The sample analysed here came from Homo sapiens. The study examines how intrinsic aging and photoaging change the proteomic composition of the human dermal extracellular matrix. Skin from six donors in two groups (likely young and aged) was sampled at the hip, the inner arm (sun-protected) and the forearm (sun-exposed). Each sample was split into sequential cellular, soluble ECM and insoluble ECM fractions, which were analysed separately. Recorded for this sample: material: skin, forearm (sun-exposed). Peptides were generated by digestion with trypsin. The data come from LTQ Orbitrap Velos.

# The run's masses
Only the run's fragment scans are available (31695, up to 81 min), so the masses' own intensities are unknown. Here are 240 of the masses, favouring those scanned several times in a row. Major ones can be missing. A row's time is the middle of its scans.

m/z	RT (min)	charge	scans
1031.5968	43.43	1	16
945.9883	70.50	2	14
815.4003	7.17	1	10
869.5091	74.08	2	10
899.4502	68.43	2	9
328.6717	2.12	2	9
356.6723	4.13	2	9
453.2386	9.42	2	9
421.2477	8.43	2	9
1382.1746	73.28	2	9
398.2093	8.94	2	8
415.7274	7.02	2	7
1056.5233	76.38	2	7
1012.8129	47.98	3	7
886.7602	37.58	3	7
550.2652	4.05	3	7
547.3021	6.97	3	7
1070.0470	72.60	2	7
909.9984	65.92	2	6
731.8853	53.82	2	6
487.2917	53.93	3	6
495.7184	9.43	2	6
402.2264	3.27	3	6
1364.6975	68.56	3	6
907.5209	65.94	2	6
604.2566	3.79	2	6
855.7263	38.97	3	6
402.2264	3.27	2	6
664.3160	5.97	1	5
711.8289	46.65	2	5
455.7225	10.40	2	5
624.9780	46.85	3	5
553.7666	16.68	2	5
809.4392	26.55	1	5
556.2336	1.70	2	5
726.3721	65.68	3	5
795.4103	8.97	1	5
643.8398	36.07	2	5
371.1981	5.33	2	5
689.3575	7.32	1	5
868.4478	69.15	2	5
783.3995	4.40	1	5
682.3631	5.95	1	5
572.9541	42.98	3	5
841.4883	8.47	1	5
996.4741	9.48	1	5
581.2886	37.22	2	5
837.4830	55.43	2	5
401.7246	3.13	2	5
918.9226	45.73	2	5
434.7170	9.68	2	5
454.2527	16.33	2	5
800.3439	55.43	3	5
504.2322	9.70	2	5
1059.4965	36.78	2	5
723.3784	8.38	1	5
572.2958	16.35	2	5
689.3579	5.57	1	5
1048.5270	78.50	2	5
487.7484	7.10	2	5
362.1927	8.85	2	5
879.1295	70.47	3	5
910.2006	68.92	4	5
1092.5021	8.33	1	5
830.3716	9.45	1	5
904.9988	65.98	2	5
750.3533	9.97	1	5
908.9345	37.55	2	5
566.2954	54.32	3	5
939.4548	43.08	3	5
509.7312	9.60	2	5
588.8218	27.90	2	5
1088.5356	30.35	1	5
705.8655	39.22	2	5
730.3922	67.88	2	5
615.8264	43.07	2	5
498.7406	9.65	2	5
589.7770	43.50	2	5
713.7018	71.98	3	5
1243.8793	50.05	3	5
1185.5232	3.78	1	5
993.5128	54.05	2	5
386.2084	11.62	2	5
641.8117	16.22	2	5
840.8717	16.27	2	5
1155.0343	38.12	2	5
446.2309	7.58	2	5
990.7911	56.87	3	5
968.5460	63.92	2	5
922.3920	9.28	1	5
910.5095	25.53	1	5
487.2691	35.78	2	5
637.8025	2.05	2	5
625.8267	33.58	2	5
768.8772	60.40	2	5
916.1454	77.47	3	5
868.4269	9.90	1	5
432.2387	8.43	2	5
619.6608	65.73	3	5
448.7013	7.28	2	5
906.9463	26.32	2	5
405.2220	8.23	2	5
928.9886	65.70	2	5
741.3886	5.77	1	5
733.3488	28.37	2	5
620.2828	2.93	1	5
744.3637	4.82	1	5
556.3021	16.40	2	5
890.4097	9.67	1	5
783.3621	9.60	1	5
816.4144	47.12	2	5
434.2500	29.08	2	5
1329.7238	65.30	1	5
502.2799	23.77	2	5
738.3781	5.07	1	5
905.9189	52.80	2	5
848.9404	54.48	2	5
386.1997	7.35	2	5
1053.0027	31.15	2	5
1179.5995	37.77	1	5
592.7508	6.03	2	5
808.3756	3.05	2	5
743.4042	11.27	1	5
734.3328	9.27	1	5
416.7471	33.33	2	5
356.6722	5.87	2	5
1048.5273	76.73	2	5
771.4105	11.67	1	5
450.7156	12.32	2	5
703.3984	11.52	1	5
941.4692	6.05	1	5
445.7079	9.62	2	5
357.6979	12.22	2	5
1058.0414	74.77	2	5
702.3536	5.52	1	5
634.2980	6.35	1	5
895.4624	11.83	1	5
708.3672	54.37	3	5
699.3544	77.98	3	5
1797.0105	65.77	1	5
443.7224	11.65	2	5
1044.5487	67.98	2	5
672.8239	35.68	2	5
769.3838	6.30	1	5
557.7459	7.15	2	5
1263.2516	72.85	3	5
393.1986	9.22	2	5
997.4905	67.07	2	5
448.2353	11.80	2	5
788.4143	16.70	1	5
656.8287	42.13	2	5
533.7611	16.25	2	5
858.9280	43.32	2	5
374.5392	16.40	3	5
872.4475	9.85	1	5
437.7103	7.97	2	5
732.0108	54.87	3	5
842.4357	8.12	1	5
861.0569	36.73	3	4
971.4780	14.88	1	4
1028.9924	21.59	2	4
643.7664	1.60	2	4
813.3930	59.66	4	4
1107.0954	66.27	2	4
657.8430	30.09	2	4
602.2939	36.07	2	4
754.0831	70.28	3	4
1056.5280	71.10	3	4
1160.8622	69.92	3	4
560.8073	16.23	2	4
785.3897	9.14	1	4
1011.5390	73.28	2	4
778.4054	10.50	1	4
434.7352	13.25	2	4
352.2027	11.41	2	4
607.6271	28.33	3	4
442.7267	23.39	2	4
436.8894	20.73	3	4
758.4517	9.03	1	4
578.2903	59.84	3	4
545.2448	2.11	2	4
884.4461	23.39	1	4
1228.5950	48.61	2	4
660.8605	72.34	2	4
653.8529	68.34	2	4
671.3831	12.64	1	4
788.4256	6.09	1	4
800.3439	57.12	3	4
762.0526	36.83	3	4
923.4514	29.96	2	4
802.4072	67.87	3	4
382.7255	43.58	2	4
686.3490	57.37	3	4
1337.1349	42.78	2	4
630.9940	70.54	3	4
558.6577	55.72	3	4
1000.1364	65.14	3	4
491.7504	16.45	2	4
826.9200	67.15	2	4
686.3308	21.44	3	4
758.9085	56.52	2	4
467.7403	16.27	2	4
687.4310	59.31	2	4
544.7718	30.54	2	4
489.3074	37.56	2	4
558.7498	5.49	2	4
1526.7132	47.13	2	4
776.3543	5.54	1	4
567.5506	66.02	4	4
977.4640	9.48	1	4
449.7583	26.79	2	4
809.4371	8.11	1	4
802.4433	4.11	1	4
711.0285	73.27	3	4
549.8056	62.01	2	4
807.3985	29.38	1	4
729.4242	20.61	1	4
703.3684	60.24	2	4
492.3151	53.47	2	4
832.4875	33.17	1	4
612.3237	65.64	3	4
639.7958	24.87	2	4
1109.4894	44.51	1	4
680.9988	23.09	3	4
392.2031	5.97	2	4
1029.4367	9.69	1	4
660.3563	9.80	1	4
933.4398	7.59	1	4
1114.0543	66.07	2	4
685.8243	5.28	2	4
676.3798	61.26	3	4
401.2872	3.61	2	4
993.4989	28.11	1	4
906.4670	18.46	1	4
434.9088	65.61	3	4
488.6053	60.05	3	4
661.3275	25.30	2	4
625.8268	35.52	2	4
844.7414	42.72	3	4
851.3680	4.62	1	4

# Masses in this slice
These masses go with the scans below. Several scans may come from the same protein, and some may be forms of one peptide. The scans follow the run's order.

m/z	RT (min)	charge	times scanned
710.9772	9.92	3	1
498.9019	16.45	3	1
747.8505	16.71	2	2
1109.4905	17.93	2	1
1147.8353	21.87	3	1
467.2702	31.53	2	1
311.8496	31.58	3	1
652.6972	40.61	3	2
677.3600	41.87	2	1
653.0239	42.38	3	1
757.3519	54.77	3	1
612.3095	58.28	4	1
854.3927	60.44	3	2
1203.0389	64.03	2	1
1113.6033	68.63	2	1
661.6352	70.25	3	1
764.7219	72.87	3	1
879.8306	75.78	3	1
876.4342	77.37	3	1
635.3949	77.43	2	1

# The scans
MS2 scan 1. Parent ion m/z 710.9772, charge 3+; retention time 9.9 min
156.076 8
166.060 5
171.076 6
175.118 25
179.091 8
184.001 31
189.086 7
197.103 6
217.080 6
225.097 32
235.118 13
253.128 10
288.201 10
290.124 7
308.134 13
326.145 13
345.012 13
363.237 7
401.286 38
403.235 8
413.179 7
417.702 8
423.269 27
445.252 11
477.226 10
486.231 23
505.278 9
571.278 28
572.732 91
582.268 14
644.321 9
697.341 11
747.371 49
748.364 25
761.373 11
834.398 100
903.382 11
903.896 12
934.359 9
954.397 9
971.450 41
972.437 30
Peak identities:
mz,ion
156.08,y1 +H
253.13,y2 +P
747.37,y7
834.40,y8 +S
417.70,y8^2
971.45,y9 +H
486.23,y9^2
903.38,y17^2
189.09,b2 +TS
326.15,b3 +H
413.18,b4 +S
235.12,y2-H2O
477.23,y9-H2O^2
171.08,b2-H2O
308.13,b3-H2O
Likeliest peptide: TSHSESTDSEVHSGGSHRPH
Confidence: 0.90
Protein: Filaggrin-2 (FLG2, Q5D862)

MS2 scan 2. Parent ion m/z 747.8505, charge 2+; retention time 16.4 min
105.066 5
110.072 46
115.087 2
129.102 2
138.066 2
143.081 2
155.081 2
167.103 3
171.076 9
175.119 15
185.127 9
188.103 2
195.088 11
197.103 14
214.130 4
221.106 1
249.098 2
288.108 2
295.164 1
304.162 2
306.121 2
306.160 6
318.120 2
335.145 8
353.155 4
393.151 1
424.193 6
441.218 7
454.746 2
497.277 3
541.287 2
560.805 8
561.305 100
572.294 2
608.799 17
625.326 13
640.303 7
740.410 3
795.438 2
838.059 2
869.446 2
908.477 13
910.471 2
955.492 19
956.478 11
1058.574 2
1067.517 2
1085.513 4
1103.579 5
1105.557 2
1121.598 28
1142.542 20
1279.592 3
Peak identities:
mz,ion
175.12,y1 +R
304.16,y2 +E
441.22,y3 +H
740.41,y6 +SIV
869.45,y7 +E
956.48,y8 +S
1085.51,y9 +E
1142.54,y10 +G
1279.59,y11 +H
640.30,y11^2
353.16,b3 +SQH
424.19,y3-NH3
1067.52,y9-H2O
335.15,b3-H2O
393.15,b4-NH3
188.10,a2
110.07,immonium H
Likeliest peptide: SQHGESESIVHER
Confidence: 0.99
Protein: Filaggrin-2 (FLG2, Q5D862)

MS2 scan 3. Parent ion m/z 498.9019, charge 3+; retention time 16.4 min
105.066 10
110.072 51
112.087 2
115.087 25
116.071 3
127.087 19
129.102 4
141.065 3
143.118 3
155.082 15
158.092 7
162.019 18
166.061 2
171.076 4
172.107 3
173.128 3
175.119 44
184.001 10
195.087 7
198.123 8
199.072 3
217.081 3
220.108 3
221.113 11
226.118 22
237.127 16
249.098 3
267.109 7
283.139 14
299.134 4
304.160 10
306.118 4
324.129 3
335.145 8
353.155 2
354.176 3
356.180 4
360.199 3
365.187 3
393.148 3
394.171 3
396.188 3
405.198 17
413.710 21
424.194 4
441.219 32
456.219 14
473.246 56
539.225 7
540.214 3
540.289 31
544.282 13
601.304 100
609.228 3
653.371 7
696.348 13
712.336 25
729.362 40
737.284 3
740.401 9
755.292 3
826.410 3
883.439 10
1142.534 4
Same neutral mass as scan 2, at another charge and at about the same time. The peaks in common include that scan's b3, y1, y2, y3, y6 and y10.
Peak identities:
mz,ion
175.12,y1 +R
304.16,y2 +E
441.22,y3 +H
221.11,y3^2
540.29,y4 +V
653.37,y5 +I
740.40,y6 +S
1142.53,y10
353.16,b3 +SQH
539.23,b5 +GE
755.29,b7 +SE
158.09,y1-NH3
424.19,y3-NH3
199.07,b2-NH3
335.15,b3-H2O
393.15,b4-NH3
609.23,b6-NH3
737.28,b7-H2O
306.12,int. HGE-H2O
324.13,int. HGE
110.07,immonium H
112.09,immonium R-NH3
Likeliest peptide: SQHGESESIVHER
Confidence: 0.99
Protein: Filaggrin-2 (FLG2, Q5D862)

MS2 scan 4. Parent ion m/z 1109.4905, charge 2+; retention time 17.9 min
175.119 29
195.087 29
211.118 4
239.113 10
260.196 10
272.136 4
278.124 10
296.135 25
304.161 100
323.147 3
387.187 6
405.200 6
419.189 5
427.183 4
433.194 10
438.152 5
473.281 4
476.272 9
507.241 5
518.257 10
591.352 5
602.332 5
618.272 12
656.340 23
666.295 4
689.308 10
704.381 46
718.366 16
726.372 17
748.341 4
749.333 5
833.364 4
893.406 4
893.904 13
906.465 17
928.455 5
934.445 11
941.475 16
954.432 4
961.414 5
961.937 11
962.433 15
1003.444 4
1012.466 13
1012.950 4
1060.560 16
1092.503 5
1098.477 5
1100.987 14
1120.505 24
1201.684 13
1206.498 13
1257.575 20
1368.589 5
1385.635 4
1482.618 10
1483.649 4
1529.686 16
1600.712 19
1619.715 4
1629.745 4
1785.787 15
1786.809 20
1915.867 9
Peak identities:
mz,ion
175.12,y1 +R
304.16,y2 +E
419.19,y3 +D
518.26,y4 +V
718.37,y6 +SI
934.45,y8 +SE
1120.51,y10 +GE
1257.58,y11 +H
1385.64,y12 +Q
1529.69,y14 +GS
1600.71,y15 +A
1785.79,y17 +GQ
893.41,y17^2
961.94,y18^2 +H
1012.47,y19^2 +T
195.09,b2 +GH
296.14,b3 +T
433.19,b4 +H
618.27,b6 +GQ
689.31,b7 +A
833.36,b9 +GS
961.41,b10 +Q
1098.48,b11 +H
1368.59,y12-NH3
1003.44,y19-H2O^2
278.12,b3-H2O
1482.62,b15-H2O
405.20,a4
1100.99,parent-NH3^2
211.12,int. HT-CO
239.11,int. HT
323.15,int. HGQ
962.43,y18^2 13C
Likeliest peptide: GHTHGQAGSQHGESESIVDER
Confidence: 0.99
Protein: Filaggrin-2 (FLG2, Q5D862)

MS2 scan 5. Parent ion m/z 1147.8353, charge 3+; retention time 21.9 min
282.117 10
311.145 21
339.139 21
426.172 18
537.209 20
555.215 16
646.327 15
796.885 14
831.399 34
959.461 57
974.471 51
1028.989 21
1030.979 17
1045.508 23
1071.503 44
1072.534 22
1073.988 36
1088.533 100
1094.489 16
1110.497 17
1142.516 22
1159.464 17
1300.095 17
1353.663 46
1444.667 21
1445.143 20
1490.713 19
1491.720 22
Peak identities:
mz,ion
646.33,y6
831.40,y8 +GQ
959.46,y9 +Q
1072.53,y10 +I
1353.66,y13 +SGH
1490.71,y14 +H
339.14,b4
426.17,b5 +S
555.22,b6 +E
1159.46,b12
537.21,b6-H2O
311.15,a4
282.12,int. SGH
1491.72,y14 13C
Likeliest peptide: GSGHSESSDSEVHSWGSHTHSGHIQGQAGSQQR
Confidence: 0.90
Protein: Filaggrin-2 (FLG2, Q5D862)

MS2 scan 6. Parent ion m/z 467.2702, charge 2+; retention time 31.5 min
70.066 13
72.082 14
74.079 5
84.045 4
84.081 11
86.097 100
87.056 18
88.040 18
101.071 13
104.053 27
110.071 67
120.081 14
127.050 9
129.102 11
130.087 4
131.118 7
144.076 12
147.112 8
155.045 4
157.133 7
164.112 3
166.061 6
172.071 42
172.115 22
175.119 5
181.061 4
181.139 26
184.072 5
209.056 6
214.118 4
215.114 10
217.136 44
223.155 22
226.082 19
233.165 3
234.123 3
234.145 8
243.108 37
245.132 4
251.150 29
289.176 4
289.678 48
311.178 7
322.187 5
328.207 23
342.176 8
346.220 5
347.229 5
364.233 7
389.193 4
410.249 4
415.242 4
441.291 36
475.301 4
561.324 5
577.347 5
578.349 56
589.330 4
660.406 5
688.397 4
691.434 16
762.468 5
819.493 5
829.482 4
Peak identities:
mz,ion
181.14,y1 +R(+6)
328.21,y2 +F
441.29,y3 +I
578.35,y4 +H
289.68,y4^2
691.43,y5 +I
346.22,y5^2
762.47,y6 +A
819.49,y7 +G
410.25,y7^2
172.07,b2 +NG
243.11,b3 +A
164.11,y1-NH3
311.18,y2-NH3
561.32,y4-NH3
155.05,b2-NH3
226.08,b3-NH3
87.06,a1
144.08,a2
215.11,a3
223.16,int. IH-CO
251.15,int. IH
322.19,int. AIH
364.23,int. IHI
86.10,immonium L/I
110.07,immonium H
120.08,immonium F
Likeliest peptide: NGAIHIFR(+6)
Confidence: 0.99
Protein: Periostin (POSTN, Q15063)

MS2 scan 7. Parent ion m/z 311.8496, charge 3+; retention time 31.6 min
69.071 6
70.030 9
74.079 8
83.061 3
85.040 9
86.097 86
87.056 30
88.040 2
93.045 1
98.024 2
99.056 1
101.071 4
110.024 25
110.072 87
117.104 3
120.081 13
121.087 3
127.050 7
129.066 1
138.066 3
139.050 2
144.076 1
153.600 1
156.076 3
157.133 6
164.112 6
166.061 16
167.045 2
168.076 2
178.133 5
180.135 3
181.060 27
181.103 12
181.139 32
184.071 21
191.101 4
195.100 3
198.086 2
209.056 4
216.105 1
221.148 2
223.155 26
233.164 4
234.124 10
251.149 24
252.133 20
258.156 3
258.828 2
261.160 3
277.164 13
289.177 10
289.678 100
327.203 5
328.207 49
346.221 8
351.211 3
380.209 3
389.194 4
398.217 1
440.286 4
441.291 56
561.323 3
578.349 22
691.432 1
The same neutral mass as scan 6, in a different charge state and at about the same time. Recurring here: that scan's y1, y2, y3, y4, y4^2, y5 and y5^2.
Peak identities:
mz,ion
181.14,y1 +R(+6)
328.21,y2 +F
441.29,y3 +I
221.15,y3^2
578.35,y4 +H
289.68,y4^2
691.43,y5 +I
346.22,y5^2
164.11,y1-NH3
561.32,y4-NH3
87.06,a1
144.08,a2
101.07,int. GA-CO
129.07,int. GA
223.16,int. IH-CO
233.16,int. IF-CO
251.15,int. IH
261.16,int. IF
398.22,int. HIF
86.10,immonium L/I
110.07,immonium H
120.08,immonium F
Likeliest peptide: NGAIHIFR(+6)
Confidence: 0.98
Protein: Periostin (POSTN, Q15063)

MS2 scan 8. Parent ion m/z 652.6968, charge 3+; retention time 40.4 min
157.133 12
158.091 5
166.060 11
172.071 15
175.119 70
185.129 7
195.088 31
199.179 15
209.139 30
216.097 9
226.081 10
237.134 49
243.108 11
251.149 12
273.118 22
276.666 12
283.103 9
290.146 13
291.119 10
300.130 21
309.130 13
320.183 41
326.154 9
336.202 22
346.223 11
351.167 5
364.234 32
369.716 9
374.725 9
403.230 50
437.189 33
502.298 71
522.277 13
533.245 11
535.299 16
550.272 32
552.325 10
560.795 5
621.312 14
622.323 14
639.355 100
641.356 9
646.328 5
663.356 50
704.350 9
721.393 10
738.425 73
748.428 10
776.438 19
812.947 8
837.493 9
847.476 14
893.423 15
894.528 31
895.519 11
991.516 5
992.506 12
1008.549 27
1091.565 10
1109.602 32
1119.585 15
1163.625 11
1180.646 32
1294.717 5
Peak identities:
mz,ion
175.12,y1 +R
290.15,y2 +D
403.23,y3 +I
502.30,y4 +V
639.36,y5 +H
320.18,y5^2
738.43,y6 +V
369.72,y6^2
837.49,y7 +V
1008.55,y9 +NG
1109.60,y10 +T
1180.65,y11 +A
364.23,b3 +IIH
535.30,b5 +GN
663.36,b6 +Q
776.44,b7 +I
847.48,b8 +A
1119.59,b11 +TNG
158.09,y1-NH3
273.12,y2-NH3
721.39,y6-NH3
1163.63,y11-NH3
346.22,b3-H2O
646.33,b6-NH3
199.18,a2
157.13,int. IA-CO
172.07,int. GN
185.13,int. IA
195.09,int. HG
209.14,int. VH-CO
216.10,int. TN
237.13,int. VH
243.11,int. NQ
251.15,int. IH
300.13,int. GNQ
309.13,int. HGN
336.20,int. VVH
437.19,int. HGNQ
Likeliest peptide: IIHGNQIATNGVVHVIDR
Confidence: 0.99
Protein: Periostin (POSTN, Q15063)

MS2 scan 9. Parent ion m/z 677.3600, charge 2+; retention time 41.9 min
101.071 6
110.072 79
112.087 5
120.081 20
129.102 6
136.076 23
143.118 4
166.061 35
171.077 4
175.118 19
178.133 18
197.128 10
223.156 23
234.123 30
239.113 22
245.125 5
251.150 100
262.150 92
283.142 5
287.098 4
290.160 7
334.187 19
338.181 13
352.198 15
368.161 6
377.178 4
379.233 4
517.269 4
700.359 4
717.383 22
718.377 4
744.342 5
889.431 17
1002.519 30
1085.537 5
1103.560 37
Peak identities:
mz,ion
175.12,y1 +R
262.15,y2 +S
377.18,y3 +D
717.38,y6 +NLL
889.43,y8 +GD
1002.52,y9 +L
1103.56,y10 +T
251.15,b2 +LH
352.20,b3 +T
245.13,y2-NH3
700.36,y6-NH3
334.19,b3-H2O
223.16,a2
239.11,int. HT
287.10,int. GDN
110.07,immonium H
112.09,immonium R-NH3
Likeliest peptide: LHTLGDNLLDSR
Confidence: 0.99
Protein: Laminin subunit beta-1 (LAMB1, P07942)

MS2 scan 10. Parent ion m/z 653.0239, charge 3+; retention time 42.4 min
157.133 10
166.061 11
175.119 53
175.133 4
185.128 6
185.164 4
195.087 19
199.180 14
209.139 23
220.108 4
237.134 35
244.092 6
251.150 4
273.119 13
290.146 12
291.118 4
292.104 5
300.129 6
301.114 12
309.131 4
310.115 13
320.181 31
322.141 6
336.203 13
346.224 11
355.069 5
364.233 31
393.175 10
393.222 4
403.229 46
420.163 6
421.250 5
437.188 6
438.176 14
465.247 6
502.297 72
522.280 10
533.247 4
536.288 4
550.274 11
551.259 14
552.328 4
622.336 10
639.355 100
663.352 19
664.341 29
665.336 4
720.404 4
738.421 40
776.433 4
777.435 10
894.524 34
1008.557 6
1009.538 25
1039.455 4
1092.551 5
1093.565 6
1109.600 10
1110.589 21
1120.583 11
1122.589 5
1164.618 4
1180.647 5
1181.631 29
Against scan 8, this peptide measures about 0.98 Da heavier. Recurring here: scan 8's b7, y1, y2, y3, y4, y5, y5^2 and y6. Moved by the same mass: scan 8's b11 to 1120.58, y9 to 1009.54, y10 to 1110.59, y11 to 1181.63.
Peak identities:
mz,ion
175.12,y1 +R
290.15,y2 +D
403.23,y3 +I
502.30,y4 +V
639.36,y5 +H
320.18,y5^2
738.42,y6 +V
894.52,y8 +GV
1009.54,y9 +N(deam)
1110.59,y10 +T
1181.63,y11 +A
364.23,b3 +IIH
421.25,b4 +G
663.35,b6 +NQ
776.43,b7 +I
1120.58,b11
273.12,y2-NH3
622.34,y5-NH3
720.40,y6-H2O
1093.57,y10-NH3
346.22,b3-H2O
199.18,a2
157.13,int. IA-CO
185.13,int. IA
195.09,int. HG
209.14,int. VH-CO
237.13,int. VH
251.15,int. IH
300.13,int. GNQ
309.13,int. HGN
336.20,int. VVH
393.22,int. GVVH
437.19,int. HGNQ
465.25,int. HVID
Likeliest peptide: IIHGNQIATN(deam)GVVHVIDR
Confidence: 0.95
Protein: Periostin (POSTN, Q15063)

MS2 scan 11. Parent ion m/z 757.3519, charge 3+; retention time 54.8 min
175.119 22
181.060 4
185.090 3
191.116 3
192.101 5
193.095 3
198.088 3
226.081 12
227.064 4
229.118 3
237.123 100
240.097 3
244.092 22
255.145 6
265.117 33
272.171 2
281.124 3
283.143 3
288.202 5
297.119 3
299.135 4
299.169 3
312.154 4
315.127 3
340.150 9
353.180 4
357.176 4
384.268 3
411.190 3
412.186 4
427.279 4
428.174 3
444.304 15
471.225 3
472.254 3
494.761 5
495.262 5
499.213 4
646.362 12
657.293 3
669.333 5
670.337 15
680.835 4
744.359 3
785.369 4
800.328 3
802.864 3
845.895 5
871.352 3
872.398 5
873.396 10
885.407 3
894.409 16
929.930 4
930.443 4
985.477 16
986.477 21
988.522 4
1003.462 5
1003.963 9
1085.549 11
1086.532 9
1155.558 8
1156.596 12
Peak identities:
mz,ion
175.12,y1 +R
444.30,y3 +IR
646.36,y5 +SD
988.52,y8 +NLD
494.76,y8^2
680.84,y11^2 +AWD
845.90,y14^2 +SNE
894.41,y15^2 +P
929.93,y16^2 +A
1003.46,y17^2 +F
265.12,b2 +TY
412.19,b3 +F
427.28,y3-NH3
744.36,y6-NH3
1085.55,y9-H2O
1086.53,y9-NH3
885.41,y15-H2O^2
237.12,a2
185.09,int. PS
226.08,int. NE-H2O
229.12,int. LD
244.09,int. NE
281.12,int. PSN-H2O
297.12,int. NEA-H2O
299.14,int. PSN
315.13,int. NEA
428.17,int. PSNE
472.25,int. SDIR
499.21,int. PSNEA
495.26,y8^2 13C
1003.96,y17^2 13C
Likeliest peptide: TYFAPSNEAWDNLDSDIRR
Confidence: 0.99
Protein: Periostin (POSTN, Q15063)

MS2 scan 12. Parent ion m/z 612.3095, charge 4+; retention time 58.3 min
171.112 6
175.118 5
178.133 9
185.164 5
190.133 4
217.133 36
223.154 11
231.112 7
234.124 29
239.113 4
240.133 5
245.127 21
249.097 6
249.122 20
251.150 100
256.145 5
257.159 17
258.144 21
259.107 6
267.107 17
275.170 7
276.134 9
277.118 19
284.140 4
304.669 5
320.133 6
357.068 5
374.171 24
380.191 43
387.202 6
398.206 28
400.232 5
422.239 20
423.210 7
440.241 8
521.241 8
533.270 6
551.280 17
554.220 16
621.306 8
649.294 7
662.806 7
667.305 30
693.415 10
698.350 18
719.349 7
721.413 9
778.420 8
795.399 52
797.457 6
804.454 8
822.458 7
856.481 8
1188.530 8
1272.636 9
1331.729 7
Peak identities:
mz,ion
275.17,y2 +QK
422.24,y3 +F
551.28,y4 +E
698.35,y5 +F
795.40,y6 +P
398.21,y6^2
251.15,b2 +LH
380.19,b3 +E
667.31,b6 +ATD
719.35,b12^2
257.16,y2-H2O
258.14,y2-NH3
533.27,y4-H2O
649.29,b6-H2O
223.15,a2
217.13,int. PF-CO
239.11,int. HE-CO
245.13,int. PF
249.10,int. HE-H2O
249.12,int. FE-CO
256.15,int. PW-CO
259.11,int. FE-H2O
267.11,int. HE
276.13,int. FQ
277.12,int. FE
284.14,int. PW
374.17,int. PFE
440.24,int. PWR
521.24,int. PFEF
721.41,int. PWRPAL
Likeliest peptide: LHEATDYPWRPALTPFEFQK
Confidence: 0.90
Protein: Laminin subunit gamma-1 (LAMC1, P11047)

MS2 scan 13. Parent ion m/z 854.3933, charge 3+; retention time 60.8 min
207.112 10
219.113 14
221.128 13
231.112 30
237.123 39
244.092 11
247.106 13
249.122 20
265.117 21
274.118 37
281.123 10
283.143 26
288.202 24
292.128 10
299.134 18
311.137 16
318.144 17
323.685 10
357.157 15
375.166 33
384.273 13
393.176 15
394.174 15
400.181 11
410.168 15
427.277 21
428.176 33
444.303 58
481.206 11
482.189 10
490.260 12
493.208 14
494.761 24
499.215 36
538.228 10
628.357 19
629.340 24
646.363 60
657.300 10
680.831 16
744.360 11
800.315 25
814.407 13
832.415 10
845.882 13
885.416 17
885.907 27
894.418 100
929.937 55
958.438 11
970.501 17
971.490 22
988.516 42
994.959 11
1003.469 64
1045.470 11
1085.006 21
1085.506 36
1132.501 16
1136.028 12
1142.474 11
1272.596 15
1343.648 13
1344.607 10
Against scan 11, this peptide measures about 291.12 Da heavier. Recurring here: that scan's y3, y5, y8, y8^2, y11^2, y15^2, y16^2 and y17^2.
Peak identities:
mz,ion
444.30,y3 +IRR
646.36,y5 +SD
323.69,y5^2
988.52,y8 +NLD
494.76,y8^2
680.83,y11^2 +AWD
894.42,y15^2
929.94,y16^2 +A
1003.47,y17^2 +F
1085.01,y18^2 +Y
292.13,b3 +GSF
393.18,b4 +T
958.44,b9
427.28,y3-NH3
628.36,y5-H2O
629.34,y5-NH3
744.36,y6-NH3
970.50,y8-H2O
971.49,y8-NH3
1272.60,y10-NH3
885.42,y15-H2O^2
885.91,y15-NH3^2
994.96,y17-NH3^2
274.12,b3-H2O
375.17,b4-H2O
538.23,b5-H2O
219.11,int. FA
221.13,int. FT-CO
231.11,int. FT-H2O
237.12,int. TY-CO
244.09,int. NE
247.11,int. TY-H2O
249.12,int. FT
265.12,int. TY
281.12,int. PSN-H2O
283.14,int. YF-CO
299.13,int. PSN
311.14,int. YF
428.18,int. PSNE
499.22,int. SFTY
1085.51,y18^2 13C
Likeliest peptide: GSFTYFAPSNEAWDNLDSDIRR
Confidence: 0.99
Protein: Periostin (POSTN, Q15063)

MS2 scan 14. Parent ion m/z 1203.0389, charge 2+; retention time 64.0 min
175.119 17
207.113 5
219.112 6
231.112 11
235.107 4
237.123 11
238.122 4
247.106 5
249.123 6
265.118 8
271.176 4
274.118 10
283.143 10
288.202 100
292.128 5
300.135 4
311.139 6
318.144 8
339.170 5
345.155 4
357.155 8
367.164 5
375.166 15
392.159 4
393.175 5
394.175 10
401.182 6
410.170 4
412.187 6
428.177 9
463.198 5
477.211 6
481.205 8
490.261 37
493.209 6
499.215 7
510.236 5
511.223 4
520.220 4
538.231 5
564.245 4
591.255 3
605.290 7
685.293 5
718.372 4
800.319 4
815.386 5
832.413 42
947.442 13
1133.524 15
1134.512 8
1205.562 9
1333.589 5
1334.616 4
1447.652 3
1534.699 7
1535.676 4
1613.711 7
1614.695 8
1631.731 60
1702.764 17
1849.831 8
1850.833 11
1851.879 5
Against scan 13, the neutral mass is about 156.09 Da lighter. Shared peaks include that scan's b3 and b4. Shifted by that mass: that scan's y3 to 288.20 (y2 here), y5 to 490.26 (y4 here), y8 to 832.41 (y7 here).
Peak identities:
mz,ion
175.12,y1 +R
288.20,y2 +I
490.26,y4 +SD
605.29,y5 +D
718.37,y6 +L
832.41,y7 +N
947.44,y8 +D
1133.52,y9 +W
1333.59,y11 +EA
1447.65,y12 +N
1631.73,y14 +PS
1702.76,y15 +A
1849.83,y16 +F
292.13,b3 +GSF
393.18,b4 +T
271.18,y2-NH3
815.39,y7-NH3
1613.71,y14-H2O
1614.70,y14-NH3
274.12,b3-H2O
375.17,b4-H2O
538.23,b5-H2O
685.29,b6-H2O
207.11,int. SF-CO
219.11,int. FA
231.11,int. FT-H2O
235.11,int. SF
237.12,int. TY-CO
247.11,int. TY-H2O
249.12,int. FT
265.12,int. TY
283.14,int. YF-CO
311.14,int. YF
394.18,int. FTY-H2O
412.19,int. FTY
428.18,int. PSNE
499.22,int. SFTY
1850.83,y16 13C
Likeliest peptide: GSFTYFAPSNEAWDNLDSDIR
Confidence: 0.99
Protein: Periostin (POSTN, Q15063)

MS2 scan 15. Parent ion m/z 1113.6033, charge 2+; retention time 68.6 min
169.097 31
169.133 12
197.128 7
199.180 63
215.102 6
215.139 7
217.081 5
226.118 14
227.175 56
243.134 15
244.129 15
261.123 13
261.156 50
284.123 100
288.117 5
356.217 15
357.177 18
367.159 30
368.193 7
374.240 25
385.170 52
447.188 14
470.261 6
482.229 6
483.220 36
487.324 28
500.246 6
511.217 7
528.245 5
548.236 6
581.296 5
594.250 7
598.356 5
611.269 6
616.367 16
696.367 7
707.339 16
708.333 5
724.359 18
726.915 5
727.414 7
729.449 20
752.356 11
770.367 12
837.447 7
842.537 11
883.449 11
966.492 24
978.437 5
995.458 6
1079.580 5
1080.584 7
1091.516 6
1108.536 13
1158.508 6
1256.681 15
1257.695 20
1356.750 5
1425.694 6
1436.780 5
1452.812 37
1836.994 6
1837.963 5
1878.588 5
Peak identities:
mz,ion
261.16,y2 +NK
374.24,y3 +L
487.32,y4 +I
616.37,y5 +E
729.45,y6 +L
842.54,y7 +L
1256.68,y11
1452.81,y13 +PV
726.92,y13^2
1836.99,y17
227.18,b2 +LL
244.13,y2-NH3
598.36,y5-H2O
199.18,a2
284.12,int. PAD
288.12,int. ADT
356.22,int. LLE
357.18,int. DQL
368.19,int. PVGN
385.17,int. PADT
447.19,int. YPAD
470.26,int. DQLL
483.22,int. PVGND
581.30,int. PADTPV
727.41,y13^2 13C
1257.70,y11 13C
Likeliest peptide: LLYPADTPVGNDQLLEILNK
Confidence: 0.99
Protein: Periostin (POSTN, Q15063)

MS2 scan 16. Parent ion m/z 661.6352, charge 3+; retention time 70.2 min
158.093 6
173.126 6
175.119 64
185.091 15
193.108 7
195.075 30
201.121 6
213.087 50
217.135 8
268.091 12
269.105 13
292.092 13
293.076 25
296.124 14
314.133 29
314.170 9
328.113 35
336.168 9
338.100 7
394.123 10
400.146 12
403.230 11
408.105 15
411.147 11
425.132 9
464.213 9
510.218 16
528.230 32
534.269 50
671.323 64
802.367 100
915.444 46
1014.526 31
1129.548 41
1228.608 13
Peak identities:
mz,ion
175.12,y1 +R
403.23,y3 +LD
534.27,y4 +M
671.32,y5 +H
336.17,y5^2
802.37,y6 +M
915.44,y7 +I
1014.53,y8 +V
1129.55,y9 +D
1228.61,y10 +V
158.09,y1-NH3
195.08,b2-NH3
425.13,b4-NH3
173.13,int. TV-CO
185.09,int. PD-CO
201.12,int. TV
213.09,int. PD
269.11,int. MH
296.12,int. PDT-H2O
314.13,int. PDT
314.17,int. VDV
328.11,int. PDD
400.15,int. MHM
528.23,int. PDTVD
Likeliest peptide: NPDDPDTVDVIMHMLDR
Confidence: 0.99
Protein: Filaggrin-2 (FLG2, Q5D862)

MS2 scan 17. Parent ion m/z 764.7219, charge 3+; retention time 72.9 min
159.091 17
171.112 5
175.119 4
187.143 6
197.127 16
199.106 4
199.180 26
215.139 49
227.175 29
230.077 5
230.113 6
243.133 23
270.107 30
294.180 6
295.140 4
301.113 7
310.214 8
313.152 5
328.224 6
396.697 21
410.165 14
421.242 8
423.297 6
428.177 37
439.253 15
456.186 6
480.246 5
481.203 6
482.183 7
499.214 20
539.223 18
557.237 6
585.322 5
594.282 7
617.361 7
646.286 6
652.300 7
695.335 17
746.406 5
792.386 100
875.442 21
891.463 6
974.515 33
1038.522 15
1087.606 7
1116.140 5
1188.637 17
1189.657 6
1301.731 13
Peak identities:
mz,ion
294.18,y2 +FK
480.25,y4 +DA
594.28,y5 +N
695.34,y6 +T
792.39,y7 +P
396.70,y7^2
1038.52,y9 +FV
243.13,b2 +EL
585.32,b5 +LTQ
439.25,b4-H2O
215.14,a2
328.22,a3
171.11,int. PT-CO
197.13,int. VP
199.11,int. PT
230.08,int. ND
230.11,int. TQ
270.11,int. PGD
295.14,int. PTN-H2O
301.11,int. NDA
313.15,int. PTN
428.18,int. PTND
456.19,int. PGDW
499.21,int. PTNDA
557.24,int. PGDWT
159.09,immonium W
Likeliest peptide: ELLTQPGDWTLFVPTNDAFK
Confidence: 0.90
Protein: Periostin (POSTN, Q15063)
Likely co-fragmented peptide: ILITIVEEVETLR [z=2] - y1 175.12, b2 227.18, y5 617.36, y6 746.41, y7 875.44, y8 974.52, y10 1188.64, y11 1301.73

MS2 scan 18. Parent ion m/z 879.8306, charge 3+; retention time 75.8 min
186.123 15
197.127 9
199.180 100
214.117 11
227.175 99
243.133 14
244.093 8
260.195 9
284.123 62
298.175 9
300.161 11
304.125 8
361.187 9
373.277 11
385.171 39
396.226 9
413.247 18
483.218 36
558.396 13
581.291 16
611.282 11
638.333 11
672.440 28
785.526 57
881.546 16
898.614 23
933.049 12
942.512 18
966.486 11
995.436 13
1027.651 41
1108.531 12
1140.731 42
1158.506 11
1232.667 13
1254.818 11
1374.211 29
Peak identities:
mz,ion
260.20,y2 +IK
373.28,y3 +L
558.40,y4 +K(cam)
672.44,y5 +N
785.53,y6 +L
898.61,y7 +I
1027.65,y8 +E
1140.73,y9 +L
227.18,b2 +LL
199.18,a2
197.13,int. PV
243.13,int. LE
244.09,int. DQ
284.12,int. PAD
298.18,int. TPV
385.17,int. PADT
413.25,int. LNK(cam)
483.22,int. PVGND
581.29,int. PADTPV
611.28,int. PVGNDQ
Likeliest peptide: LLYPADTPVGNDQLLEILNK(cam)LIK
Confidence: 0.40
Protein: Periostin (POSTN, Q15063), if the peptide is right

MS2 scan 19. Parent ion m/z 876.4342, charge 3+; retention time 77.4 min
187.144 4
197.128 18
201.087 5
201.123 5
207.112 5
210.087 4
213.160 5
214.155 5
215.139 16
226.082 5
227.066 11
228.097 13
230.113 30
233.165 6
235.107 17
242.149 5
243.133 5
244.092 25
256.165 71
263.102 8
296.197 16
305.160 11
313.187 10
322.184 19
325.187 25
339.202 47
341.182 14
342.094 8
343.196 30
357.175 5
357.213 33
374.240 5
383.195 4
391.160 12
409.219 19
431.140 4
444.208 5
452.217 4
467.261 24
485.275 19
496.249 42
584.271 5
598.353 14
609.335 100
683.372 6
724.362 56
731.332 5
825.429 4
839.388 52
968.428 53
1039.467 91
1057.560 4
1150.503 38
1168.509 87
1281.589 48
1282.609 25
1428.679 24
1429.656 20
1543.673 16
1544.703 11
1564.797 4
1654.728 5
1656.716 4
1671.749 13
Peak identities:
mz,ion
322.18,y2 +FR
409.22,y3 +S
496.25,y4 +S
609.34,y5 +L
724.36,y6 +D
839.39,y7 +D
968.43,y8 +E
1039.47,y9 +A
1168.51,y10 +E
1281.59,y11 +I
1543.67,y13 +DF
1671.75,y14 +Q
256.17,b2 +(carb)-VL
357.21,b3 +T
485.28,b4 +Q
598.35,b5 +I
305.16,y2-NH3
1150.50,y10-H2O
1654.73,y14-NH3
339.20,b3-H2O
467.26,b4-H2O
187.14,int. LT-CO
197.13,int. LT-H2O
201.09,int. EA
201.12,int. SI
207.11,int. SF-CO
214.16,int. QI-CO
215.14,int. LT
230.11,int. TQ
235.11,int. SF
242.15,int. QI
243.13,int. IE
244.09,int. QD
263.10,int. DF
325.19,int. LTQ-H2O
343.20,int. LTQ
357.18,int. IQD
391.16,int. QDF
431.14,int. AEDD
444.21,int. SIQD
Likeliest peptide: (carb)-VLTQIGTSIQDFIEAEDDLSSFR
Confidence: 0.90
Protein: Periostin (POSTN, Q15063)

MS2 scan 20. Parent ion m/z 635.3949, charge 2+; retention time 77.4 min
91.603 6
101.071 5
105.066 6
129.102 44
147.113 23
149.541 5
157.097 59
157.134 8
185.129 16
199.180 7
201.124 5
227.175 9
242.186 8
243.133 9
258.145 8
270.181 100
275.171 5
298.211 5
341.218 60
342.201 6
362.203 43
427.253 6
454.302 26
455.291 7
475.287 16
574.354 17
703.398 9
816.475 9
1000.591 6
Peak identities:
mz,ion
147.11,y1 +K
275.17,y2 +Q
362.20,y3 +S
475.29,y4 +L
574.35,y5 +V
703.40,y6 +E
816.48,y7 +L
157.10,b1 +(carb)-L
270.18,b2 +I
341.22,b3 +A
454.30,b4 +L
258.15,y2-NH3
129.10,a1
242.19,a2
157.13,int. IA-CO
185.13,int. IA
199.18,int. LL-CO
201.12,int. LS
227.18,int. LL
243.13,int. LE
298.21,int. IAL
342.20,int. LEV
427.25,int. ALLE
101.07,immonium Q
Likeliest peptide: (carb)-LIALLEVLSQK
Confidence: 0.90
Protein: Filamin-A (FLNA, P21333) (or a close relative)

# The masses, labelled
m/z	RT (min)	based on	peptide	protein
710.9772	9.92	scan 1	TSHSESTDSEVHSGGSHRPH	FLG2
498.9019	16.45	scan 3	SQHGESESIVHER	FLG2
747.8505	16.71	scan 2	SQHGESESIVHER	FLG2
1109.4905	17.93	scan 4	GHTHGQAGSQHGESESIVDER	FLG2
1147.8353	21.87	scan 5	GSGHSESSDSEVHSWGSHTHSGHIQGQAGSQQR	FLG2
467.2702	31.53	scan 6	NGAIHIFR(+6)	POSTN
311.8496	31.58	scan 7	NGAIHIFR(+6)	POSTN
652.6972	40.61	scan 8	IIHGNQIATNGVVHVIDR	POSTN
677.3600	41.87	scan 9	LHTLGDNLLDSR	LAMB1
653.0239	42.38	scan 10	IIHGNQIATN(deam)GVVHVIDR	POSTN
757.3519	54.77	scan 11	TYFAPSNEAWDNLDSDIRR	POSTN
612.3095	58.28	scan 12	LHEATDYPWRPALTPFEFQK	LAMC1
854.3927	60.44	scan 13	GSFTYFAPSNEAWDNLDSDIRR	POSTN
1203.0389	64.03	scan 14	GSFTYFAPSNEAWDNLDSDIR	POSTN
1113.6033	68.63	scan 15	LLYPADTPVGNDQLLEILNK	POSTN
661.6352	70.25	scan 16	NPDDPDTVDVIMHMLDR	FLG2
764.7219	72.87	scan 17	ELLTQPGDWTLFVPTNDAFK	POSTN
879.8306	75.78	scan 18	LLYPADTPVGNDQLLEILNK(cam)LIK (only a guess)	POSTN, if the peptide is right
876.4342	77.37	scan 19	(carb)-VLTQIGTSIQDFIEAEDDLSSFR	POSTN
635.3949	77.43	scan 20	(carb)-LIALLEVLSQK	FLNA (or a close relative)

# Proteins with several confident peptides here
- Scans 1, 2, 3, 4, 5 and 16: 5 peptides of Filaggrin-2 (FLG2, Q5D862). These scans cover residues 47-63, 1574-1593, 1754-1766, 1823-1843 and 2252-2284 of its 2391 residues.
- Scans 6, 7, 8, 10, 11, 13, 14, 15, 17 and 19: 8 peptides of Periostin (POSTN, Q15063). These scans cover residues 130-151, 211-251, 482-489, 523-542 and 627-646 of its 836 residues. Scan 18 may belong here too.